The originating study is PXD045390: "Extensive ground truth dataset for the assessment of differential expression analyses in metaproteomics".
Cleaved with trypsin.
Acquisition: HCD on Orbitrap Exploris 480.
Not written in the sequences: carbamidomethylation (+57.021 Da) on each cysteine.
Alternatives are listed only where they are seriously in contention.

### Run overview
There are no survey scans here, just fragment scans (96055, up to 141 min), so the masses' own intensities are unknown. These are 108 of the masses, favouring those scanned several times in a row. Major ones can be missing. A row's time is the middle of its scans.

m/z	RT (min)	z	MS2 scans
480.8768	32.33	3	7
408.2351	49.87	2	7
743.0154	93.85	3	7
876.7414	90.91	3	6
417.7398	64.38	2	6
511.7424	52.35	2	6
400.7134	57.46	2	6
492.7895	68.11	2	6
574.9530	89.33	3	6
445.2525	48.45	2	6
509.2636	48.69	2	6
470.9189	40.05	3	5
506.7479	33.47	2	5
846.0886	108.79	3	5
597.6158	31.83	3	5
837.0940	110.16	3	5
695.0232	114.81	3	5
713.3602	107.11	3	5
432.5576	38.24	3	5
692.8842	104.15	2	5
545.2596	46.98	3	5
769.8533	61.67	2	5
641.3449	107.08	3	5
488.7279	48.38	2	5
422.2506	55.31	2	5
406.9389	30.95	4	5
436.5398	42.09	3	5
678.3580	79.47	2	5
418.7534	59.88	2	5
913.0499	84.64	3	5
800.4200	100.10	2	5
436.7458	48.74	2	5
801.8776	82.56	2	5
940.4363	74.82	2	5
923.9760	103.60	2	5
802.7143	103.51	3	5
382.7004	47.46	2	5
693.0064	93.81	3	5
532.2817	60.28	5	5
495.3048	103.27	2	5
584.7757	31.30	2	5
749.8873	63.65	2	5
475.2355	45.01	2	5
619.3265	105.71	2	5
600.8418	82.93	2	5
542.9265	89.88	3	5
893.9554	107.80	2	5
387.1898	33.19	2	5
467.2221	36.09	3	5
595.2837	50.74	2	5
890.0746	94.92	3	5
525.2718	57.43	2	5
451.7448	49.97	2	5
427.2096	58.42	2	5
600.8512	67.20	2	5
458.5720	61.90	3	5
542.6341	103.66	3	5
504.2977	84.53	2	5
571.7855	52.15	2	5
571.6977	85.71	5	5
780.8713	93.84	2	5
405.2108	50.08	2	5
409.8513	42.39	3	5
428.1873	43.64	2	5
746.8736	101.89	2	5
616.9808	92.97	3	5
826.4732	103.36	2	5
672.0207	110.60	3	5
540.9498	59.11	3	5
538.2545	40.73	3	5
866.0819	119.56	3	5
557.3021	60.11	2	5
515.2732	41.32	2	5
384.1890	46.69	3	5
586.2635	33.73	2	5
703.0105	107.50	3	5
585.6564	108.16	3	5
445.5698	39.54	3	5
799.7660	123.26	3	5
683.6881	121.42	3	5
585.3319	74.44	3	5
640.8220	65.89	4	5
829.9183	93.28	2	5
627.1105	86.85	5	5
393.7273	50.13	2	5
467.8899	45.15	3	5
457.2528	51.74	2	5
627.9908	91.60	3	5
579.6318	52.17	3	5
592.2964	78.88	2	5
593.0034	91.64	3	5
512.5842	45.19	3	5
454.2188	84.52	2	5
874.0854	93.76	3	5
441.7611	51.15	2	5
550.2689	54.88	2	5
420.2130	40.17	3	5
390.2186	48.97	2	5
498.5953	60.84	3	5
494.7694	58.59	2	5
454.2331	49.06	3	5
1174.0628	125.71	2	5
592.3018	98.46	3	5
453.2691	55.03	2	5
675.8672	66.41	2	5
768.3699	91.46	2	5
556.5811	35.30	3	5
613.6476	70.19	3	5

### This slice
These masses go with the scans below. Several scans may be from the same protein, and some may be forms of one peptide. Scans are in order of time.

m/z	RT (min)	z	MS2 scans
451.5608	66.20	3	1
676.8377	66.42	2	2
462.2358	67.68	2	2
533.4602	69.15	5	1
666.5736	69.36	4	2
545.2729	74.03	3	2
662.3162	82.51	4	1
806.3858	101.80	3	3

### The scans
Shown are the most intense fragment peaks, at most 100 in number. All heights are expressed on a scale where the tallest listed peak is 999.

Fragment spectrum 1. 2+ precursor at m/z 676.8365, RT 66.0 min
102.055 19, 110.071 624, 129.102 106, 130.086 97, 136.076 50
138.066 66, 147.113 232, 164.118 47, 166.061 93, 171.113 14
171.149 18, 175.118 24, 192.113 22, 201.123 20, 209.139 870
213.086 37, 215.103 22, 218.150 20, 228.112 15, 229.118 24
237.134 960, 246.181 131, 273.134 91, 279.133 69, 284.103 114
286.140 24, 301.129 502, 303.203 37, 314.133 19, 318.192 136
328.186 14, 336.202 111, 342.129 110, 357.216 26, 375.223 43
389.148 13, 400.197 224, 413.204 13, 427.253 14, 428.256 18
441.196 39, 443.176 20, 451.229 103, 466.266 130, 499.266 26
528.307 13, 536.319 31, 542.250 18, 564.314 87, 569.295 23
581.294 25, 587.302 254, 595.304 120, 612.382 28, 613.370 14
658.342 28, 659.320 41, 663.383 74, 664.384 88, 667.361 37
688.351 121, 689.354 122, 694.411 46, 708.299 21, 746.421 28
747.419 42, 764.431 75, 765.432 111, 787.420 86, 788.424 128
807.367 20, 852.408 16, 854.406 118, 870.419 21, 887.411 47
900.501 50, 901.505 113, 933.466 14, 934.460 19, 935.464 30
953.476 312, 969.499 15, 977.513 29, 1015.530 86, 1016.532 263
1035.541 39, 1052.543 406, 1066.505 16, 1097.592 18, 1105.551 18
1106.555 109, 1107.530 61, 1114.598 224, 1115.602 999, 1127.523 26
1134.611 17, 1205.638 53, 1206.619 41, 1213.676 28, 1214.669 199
Ions assigned:
| m/z | ion |
|---|---|
| 147.113 | y1 +K |
| 246.181 | y2 +V |
| 303.203 | y3 +G |
| 466.266 | y4 +Y |
| 581.294 | y5 +D |
| 854.406 | y7 +CL |
| 953.476 | y8 +V |
| 1052.543 | y9 +V |
| 595.304 | y10^2+ +H |
| 301.129 | b2 +YH |
| 400.197 | b3 +V |
| 499.266 | b4 +V |
| 887.411 | b7 +CLD |
| 129.102 | y1-18 |
| 130.086 | y1-17 |
| 935.464 | y8-18 |
| 273.134 | a2 |
| 389.148 | int. CLD |
| 110.071 | imm. H |
| 136.076 | imm. Y |
Best match: YHVVCLDYGVK
Reliability: confident, 99%
Source protein: Carbamoyl phosphate synthase small chain (carA, Q1MDS8, Rhizobium johnstonii)
Likely interfering peptide: HVVDIVTPDEVK (2+, m/z 675.87): b2 237.134, b3 336.202, y3 375.223, b4 451.229, b5 564.314, y5 587.302, b6 663.383, y6 688.351, b7 764.431, y7 787.420, y8 900.501, y9 1015.530, b10 1105.551, y10 1114.598

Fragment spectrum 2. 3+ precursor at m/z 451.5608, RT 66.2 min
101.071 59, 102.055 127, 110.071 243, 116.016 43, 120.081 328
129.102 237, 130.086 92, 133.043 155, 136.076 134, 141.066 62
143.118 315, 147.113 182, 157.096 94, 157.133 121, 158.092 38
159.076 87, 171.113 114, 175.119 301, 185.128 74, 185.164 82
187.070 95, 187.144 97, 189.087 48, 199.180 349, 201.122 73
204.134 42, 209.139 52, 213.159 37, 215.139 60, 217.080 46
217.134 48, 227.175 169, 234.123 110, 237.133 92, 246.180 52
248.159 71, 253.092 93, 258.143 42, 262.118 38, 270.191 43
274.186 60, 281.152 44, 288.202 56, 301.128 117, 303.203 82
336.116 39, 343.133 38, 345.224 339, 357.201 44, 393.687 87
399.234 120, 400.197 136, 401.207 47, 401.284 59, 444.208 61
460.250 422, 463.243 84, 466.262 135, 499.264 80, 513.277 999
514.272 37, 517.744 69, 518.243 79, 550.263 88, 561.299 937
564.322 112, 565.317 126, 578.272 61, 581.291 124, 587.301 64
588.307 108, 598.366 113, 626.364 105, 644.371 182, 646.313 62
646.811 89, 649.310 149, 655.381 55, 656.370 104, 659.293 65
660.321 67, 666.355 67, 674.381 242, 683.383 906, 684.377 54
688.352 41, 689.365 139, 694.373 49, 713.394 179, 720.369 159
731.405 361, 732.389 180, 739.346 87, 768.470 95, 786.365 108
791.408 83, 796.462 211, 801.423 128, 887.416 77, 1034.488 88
Same neutral mass as scan 1, at another charge and at about the same time. Recurring here: scan 1's b2, b3, b4, y1, y2, y3, y4 and y5.
Ions assigned:
| m/z | ion |
|---|---|
| 147.113 | y1 +K |
| 246.180 | y2 +V |
| 303.203 | y3 +G |
| 466.262 | y4 +Y |
| 581.291 | y5 +D |
| 694.373 | y6 +L |
| 301.128 | b2 +YH |
| 400.197 | b3 +V |
| 499.264 | b4 +V |
| 659.293 | b5 +C |
| 444.208 | b7^2+ +LD |
| 129.102 | y1-18 |
| 130.086 | y1-17 |
| 110.071 | imm. H |
| 133.043 | imm. C(cam) |
| 136.076 | imm. Y |
Best match: YHVVCLDYGVK
Reliability: fairly confident, 90%
Source protein: Carbamoyl phosphate synthase small chain (carA, Q1MDS8, Rhizobium johnstonii)

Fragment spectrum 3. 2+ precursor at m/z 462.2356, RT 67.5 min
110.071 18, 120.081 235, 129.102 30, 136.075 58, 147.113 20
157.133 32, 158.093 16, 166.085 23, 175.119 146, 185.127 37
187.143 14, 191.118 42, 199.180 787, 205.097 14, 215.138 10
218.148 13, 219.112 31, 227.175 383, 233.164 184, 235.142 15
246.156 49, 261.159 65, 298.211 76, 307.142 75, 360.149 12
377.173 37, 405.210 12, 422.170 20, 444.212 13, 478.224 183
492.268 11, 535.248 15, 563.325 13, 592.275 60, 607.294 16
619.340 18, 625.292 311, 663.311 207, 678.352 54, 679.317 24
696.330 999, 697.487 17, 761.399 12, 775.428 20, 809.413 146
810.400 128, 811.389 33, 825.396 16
Ions assigned:
| m/z | ion |
|---|---|
| 147.113 | y1 +K |
| 307.142 | y2 +C |
| 422.170 | y3 +D |
| 535.248 | y4 +L |
| 592.275 | y5 +G |
| 663.311 | y6 +A |
| 261.159 | b2 +LF |
| 129.102 | y1-18 |
| 233.164 | a2 |
| 120.081 | imm. F |
Best match: LFAGLDCK
Reliability: confident, 99%
Source protein: Carbamoyl phosphate synthase small chain (carA, Q1MDS8, Rhizobium johnstonii)

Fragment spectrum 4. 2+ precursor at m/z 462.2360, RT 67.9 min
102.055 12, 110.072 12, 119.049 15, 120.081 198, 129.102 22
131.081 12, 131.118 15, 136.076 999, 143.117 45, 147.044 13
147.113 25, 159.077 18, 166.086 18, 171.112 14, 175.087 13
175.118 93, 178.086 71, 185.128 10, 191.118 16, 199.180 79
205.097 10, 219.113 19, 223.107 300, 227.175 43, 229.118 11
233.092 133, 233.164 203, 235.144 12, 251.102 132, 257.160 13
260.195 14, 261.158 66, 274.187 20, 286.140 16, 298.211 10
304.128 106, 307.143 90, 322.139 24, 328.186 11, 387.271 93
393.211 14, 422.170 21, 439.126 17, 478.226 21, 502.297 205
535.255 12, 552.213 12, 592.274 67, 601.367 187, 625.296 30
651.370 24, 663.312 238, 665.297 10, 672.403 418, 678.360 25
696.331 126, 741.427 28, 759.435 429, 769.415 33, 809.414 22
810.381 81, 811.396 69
The same precursor as scan 3 and at about the same time. The peaks in common include that scan's b2, y1, y2, y3, y4, y5 and y6.
Ions assigned:
| m/z | ion |
|---|---|
| 147.113 | y1 +K |
| 307.143 | y2 +C |
| 422.170 | y3 +D |
| 535.255 | y4 +L |
| 592.274 | y5 +G |
| 663.312 | y6 +A |
| 810.381 | y7 +F |
| 261.158 | b2 +LF |
| 502.297 | b5 +AGL |
| 129.102 | y1-18 |
| 233.164 | a2 |
| 286.140 | int. GLD |
| 120.081 | imm. F |
Best match: LFAGLDCK
Reliability: confident, 99%
Source protein: Carbamoyl phosphate synthase small chain (carA, Q1MDS8, Rhizobium johnstonii)
Likely interfering peptide: YSAVDLVR (2+, m/z 461.75): y1 175.118, b2 251.102, y2 274.187, b3 322.139, y3 387.271, y5 601.367, y6 672.403, y7 759.435

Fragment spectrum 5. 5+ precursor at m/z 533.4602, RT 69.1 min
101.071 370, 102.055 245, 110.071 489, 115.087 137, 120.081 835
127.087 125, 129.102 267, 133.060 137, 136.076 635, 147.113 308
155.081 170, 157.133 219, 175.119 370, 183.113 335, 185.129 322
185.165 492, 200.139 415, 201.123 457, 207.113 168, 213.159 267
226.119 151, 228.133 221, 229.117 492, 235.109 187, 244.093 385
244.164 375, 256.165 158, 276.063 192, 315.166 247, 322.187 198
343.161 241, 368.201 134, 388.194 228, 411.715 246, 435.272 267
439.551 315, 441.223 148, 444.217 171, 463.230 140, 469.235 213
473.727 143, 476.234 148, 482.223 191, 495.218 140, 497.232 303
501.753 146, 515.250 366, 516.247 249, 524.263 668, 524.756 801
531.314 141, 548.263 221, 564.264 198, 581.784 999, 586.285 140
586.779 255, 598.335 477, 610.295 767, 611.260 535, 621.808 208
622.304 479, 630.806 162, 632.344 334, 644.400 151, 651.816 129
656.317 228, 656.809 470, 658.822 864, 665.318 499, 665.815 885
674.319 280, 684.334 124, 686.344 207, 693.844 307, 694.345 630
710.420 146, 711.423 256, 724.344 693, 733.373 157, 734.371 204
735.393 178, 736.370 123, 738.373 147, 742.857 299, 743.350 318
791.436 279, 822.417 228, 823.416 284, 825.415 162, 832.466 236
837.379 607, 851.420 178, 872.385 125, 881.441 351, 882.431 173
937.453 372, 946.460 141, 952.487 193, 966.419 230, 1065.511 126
Ions assigned:
| m/z | ion |
|---|---|
| 175.119 | y1 +R |
| 322.187 | y2 +F |
| 435.272 | y3 +L |
| 598.335 | y4 +Y |
| 735.393 | y5 +H |
| 368.201 | y5^2+ |
| 822.417 | y6 +S |
| 411.715 | y6^2+ |
| 937.453 | y7 +D |
| 469.235 | y7^2+ |
| 1065.511 | y8 +Q |
| 581.784 | y9^2+ +P |
| 388.194 | y9^3+ |
| 610.295 | y10^2+ +G |
| 658.822 | y11^2+ +P |
| 439.551 | y11^3+ |
| 228.133 | b2 +QV |
| 630.806 | b11^2+ |
| 674.319 | b12^2+ +S |
| 946.460 | b8-17 |
| 473.727 | b8-17^2+ |
| 586.285 | b10-18^2+ |
| 586.779 | b10-17^2+ |
| 621.808 | b11-18^2+ |
| 665.318 | b12-18^2+ |
| 665.815 | b12-17^2+ |
| 742.857 | b14-17^2+ |
| 101.071 | a1 |
| 200.139 | a2 |
| 127.087 | int. PG-28 |
| 155.081 | int. PG |
| 207.113 | int. FS-28 |
| 226.119 | int. PQ |
| 235.109 | int. FS |
| 315.166 | int. SVQ |
| 482.223 | int. PEASP |
| 495.218 | int. PGPQD |
| 102.055 | imm. E |
| 110.071 | imm. H |
| 120.081 | imm. F |
| 136.076 | imm. Y |
Best match: QVFSVQHHPEASPGPQDSHYLFR
Reliability: confident, 99%
Source protein: Carbamoyl phosphate synthase small chain (carA, Q1MDS8, Rhizobium johnstonii)
Likely interfering peptide: AGDVIECFR (2+, m/z 533.75): b3 244.093, b4 343.161, y4 611.260, y5 724.344, y6 823.416

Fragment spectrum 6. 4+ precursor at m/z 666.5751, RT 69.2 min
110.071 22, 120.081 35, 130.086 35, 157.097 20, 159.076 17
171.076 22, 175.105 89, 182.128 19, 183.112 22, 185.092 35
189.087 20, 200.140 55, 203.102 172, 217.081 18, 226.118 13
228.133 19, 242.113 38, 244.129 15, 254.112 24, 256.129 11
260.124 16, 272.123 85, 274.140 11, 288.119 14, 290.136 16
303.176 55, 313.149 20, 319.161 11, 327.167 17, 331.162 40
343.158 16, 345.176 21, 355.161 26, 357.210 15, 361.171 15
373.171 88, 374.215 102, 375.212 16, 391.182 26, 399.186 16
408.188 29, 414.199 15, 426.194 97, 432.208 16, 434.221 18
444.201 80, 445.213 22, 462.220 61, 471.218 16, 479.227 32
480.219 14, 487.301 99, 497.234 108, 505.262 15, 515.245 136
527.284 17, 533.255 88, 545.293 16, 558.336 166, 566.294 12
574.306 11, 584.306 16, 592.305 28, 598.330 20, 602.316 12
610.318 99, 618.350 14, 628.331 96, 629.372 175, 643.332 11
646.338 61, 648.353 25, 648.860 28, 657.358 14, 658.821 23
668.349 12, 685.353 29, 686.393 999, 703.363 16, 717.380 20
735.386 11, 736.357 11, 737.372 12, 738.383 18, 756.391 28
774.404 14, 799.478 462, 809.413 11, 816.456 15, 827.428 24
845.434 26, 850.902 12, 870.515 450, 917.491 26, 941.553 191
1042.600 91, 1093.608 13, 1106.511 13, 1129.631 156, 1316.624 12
Same neutral mass as scan 5, at another charge and at about the same time. The peaks in common include that scan's b2, y4, y5 and y11^2+.
Ions assigned:
| m/z | ion |
|---|---|
| 598.330 | y4 |
| 735.386 | y5 +H |
| 313.149 | y7^3+ +DS |
| 533.255 | y8^2+ +Q |
| 1316.624 | y11 +PGP |
| 658.821 | y11^2+ |
| 850.902 | y15^2+ |
| 228.133 | b2 +QV |
| 445.213 | b4-17 |
| 1106.511 | b20-17^2+ |
| 200.140 | a2 |
| 110.071 | imm. H |
| 120.081 | imm. F |
Best match: QVFSVQHHPEASPGPQDSHYLFR
Reliability: fairly confident, 90%
Source protein: Carbamoyl phosphate synthase small chain (carA, Q1MDS8, Rhizobium johnstonii)
Likely interfering peptide: TTSTAALGAALAQR (2+, m/z 666.37): b2 203.102, y2 303.176, y3 374.215, b4 391.182, b5 462.220, y5 558.336, y6 629.372, b7 646.338, y7 686.393, y8 799.478, b10 845.434, y9 870.515, y11 1042.600, y12 1129.631

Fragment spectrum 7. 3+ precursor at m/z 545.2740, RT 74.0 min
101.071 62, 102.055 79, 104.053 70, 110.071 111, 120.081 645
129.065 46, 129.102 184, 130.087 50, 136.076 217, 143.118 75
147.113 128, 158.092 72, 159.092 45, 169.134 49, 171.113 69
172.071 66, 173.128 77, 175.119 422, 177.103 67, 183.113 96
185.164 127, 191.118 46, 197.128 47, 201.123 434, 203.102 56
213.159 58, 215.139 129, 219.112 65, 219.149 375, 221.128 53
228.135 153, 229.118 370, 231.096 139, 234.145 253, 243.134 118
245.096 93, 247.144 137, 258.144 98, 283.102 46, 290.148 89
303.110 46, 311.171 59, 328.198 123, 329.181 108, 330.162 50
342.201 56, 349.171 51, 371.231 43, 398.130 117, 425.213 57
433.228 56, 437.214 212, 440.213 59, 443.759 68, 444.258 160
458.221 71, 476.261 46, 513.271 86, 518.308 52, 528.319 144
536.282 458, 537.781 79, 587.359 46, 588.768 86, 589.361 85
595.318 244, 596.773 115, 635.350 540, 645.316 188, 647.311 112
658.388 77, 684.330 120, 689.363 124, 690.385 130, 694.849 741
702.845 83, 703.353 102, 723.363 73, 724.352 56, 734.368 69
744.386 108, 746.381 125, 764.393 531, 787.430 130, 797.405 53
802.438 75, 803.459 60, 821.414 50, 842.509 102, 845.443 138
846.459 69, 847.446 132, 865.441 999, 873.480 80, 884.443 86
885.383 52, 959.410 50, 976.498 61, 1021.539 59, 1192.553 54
Ions assigned:
| m/z | ion |
|---|---|
| 147.113 | y1 +K |
| 234.145 | y2 +S |
| 349.171 | y3 +D |
| 723.363 | y7 |
| 596.773 | y11^2+ |
| 702.845 | y13^2+ +IV |
| 229.118 | b2 +VE |
| 342.201 | b3 +I |
| 129.102 | y1-18 |
| 130.087 | y1-17 |
| 201.123 | a2 |
| 102.055 | imm. E |
| 104.053 | imm. M |
| 110.071 | imm. H |
| 120.081 | imm. F |
Best match: VEIVSMNHGFAVDSK isolated at M+1
Reliability: fairly confident, 85%
Source protein: Carbamoyl phosphate synthase small chain (carA, Q1MDS8, Rhizobium johnstonii)

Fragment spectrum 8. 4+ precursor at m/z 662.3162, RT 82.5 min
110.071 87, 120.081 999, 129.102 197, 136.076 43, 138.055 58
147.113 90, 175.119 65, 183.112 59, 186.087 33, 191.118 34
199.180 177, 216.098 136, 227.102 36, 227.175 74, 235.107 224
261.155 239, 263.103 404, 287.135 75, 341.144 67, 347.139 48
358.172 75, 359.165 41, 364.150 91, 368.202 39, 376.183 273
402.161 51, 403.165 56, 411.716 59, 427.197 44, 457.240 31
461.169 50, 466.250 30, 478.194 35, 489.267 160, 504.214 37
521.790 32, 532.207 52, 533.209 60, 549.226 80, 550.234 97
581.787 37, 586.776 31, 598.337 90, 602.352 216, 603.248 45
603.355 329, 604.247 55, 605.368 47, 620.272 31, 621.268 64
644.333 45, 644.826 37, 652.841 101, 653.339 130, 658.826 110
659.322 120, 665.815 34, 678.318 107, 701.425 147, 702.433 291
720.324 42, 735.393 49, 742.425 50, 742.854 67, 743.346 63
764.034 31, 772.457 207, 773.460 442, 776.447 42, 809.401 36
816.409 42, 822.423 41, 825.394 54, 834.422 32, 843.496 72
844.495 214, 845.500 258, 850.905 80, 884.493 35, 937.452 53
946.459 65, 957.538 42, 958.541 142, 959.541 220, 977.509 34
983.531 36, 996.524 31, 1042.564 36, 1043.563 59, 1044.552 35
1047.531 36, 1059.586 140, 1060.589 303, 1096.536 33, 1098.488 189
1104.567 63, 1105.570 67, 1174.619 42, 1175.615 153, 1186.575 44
Against scan 5, the neutral mass is about 17.03 Da lighter. The peaks in common include scan 5's y4, y5, y5^2+, y6, y6^2+, y7, y9^2+ and y11^2+. Shifted by that mass, divided by the ion's charge: scan 5's b12^2+ to 665.815.
Ions assigned:
| m/z | ion |
|---|---|
| 175.119 | y1 +R |
| 598.337 | y4 +YLF |
| 735.393 | y5 +H |
| 368.202 | y5^2+ |
| 822.423 | y6 +S |
| 411.716 | y6^2+ |
| 937.452 | y7 +D |
| 581.787 | y9^2+ +PQ |
| 658.826 | y11^2+ +PG |
| 850.905 | y15^2+ |
| 358.172 | b3 +[-17.0265]-QVF |
| 809.401 | b7 |
| 946.459 | b8 +H |
| 586.776 | b10^2+ +PE |
| 665.815 | b12^2+ +AS |
| 742.854 | b14^2+ +PG |
| 341.144 | b3-17 |
| 427.197 | b4-18 |
| 183.112 | a2 |
| 110.071 | imm. H |
| 120.081 | imm. F |
| 136.076 | imm. Y |
| 659.322 | y11^2+ isotope |
Best match: [-17.0265]-QVFSVQHHPEASPGPQDSHYLFR
Reliability: confident, 99%
Source protein: Carbamoyl phosphate synthase small chain (carA, Q1MDS8, Rhizobium johnstonii)
Likely interfering peptide: FDTNAAVLIDNK (2+, m/z 660.84): y1 147.113, y2 261.155, b2 263.103, b3 364.150, y3 376.183, b4 478.194, y4 489.267, y5 602.352, b6 620.272, y6 701.425, y7 772.457, y8 843.496, y9 957.538

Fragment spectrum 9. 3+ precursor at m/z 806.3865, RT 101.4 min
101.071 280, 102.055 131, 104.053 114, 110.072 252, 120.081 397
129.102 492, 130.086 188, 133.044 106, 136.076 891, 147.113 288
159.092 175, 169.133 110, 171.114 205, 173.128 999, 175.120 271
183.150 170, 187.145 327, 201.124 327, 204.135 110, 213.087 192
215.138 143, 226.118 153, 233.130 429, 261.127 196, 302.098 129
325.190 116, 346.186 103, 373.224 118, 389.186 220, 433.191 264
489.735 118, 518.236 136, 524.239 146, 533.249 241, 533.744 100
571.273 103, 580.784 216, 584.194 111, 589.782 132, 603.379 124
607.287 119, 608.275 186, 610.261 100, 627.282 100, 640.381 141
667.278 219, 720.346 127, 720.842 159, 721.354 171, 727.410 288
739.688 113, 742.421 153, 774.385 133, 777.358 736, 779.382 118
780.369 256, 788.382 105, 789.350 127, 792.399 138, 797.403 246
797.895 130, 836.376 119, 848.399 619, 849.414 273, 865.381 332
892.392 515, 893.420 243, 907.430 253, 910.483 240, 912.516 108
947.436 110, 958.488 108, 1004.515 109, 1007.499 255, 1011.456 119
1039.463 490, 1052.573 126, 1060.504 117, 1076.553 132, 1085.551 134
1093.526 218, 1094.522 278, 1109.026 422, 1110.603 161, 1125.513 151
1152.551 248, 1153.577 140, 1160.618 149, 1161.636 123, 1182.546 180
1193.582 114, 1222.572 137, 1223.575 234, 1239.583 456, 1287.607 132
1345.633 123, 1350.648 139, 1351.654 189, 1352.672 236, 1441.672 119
Ions assigned:
| m/z | ion |
|---|---|
| 175.120 | y1 +R |
| 720.346 | y6 |
| 777.358 | y7 +G |
| 389.186 | y7^2+ |
| 892.392 | y8 +D |
| 1039.463 | y9 +F |
| 1152.551 | y10 +L |
| 1239.583 | y11 +S |
| 1352.672 | y12 +I |
| 1060.504 | y19^2+ |
| 1109.026 | y20^2+ +P |
| 201.124 | b2 +SL |
| 533.249 | b10^2+ |
| 589.782 | b11^2+ +I |
| 849.414 | b16^2+ |
| 1222.572 | y11-17 |
| 524.239 | b10-18^2+ |
| 580.784 | b11-18^2+ |
| 173.128 | a2 |
| 102.055 | imm. E |
| 110.072 | imm. H |
| 120.081 | imm. F |
| 133.044 | imm. C(cam) |
Best match: SLPDGVEETHISLFDGTNCGLR
Reliability: fairly confident, 90%
Source protein: Carbamoyl phosphate synthase small chain (carA, Q1MDS8, Rhizobium johnstonii)

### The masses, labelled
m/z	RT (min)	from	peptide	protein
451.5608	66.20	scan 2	YHVVCLDYGVK	carA
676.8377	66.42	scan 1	YHVVCLDYGVK	carA
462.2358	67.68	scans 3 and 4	LFAGLDCK	carA
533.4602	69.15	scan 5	QVFSVQHHPEASPGPQDSHYLFR	carA
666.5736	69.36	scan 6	QVFSVQHHPEASPGPQDSHYLFR	carA
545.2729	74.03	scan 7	VEIVSMNHGFAVDSK isolated at M+1	carA
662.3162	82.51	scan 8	[-17.0265]-QVFSVQHHPEASPGPQDSHYLFR	carA
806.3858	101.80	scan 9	SLPDGVEETHISLFDGTNCGLR	carA

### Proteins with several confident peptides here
- Scans 1, 2, 3, 4, 5, 6, 7, 8 and 9: 5 peptides of Carbamoyl phosphate synthase small chain (carA, Q1MDS8, Rhizobium johnstonii). These scans cover residues 222-232, 238-245, 336-372 and 377-399 of its 417 residues.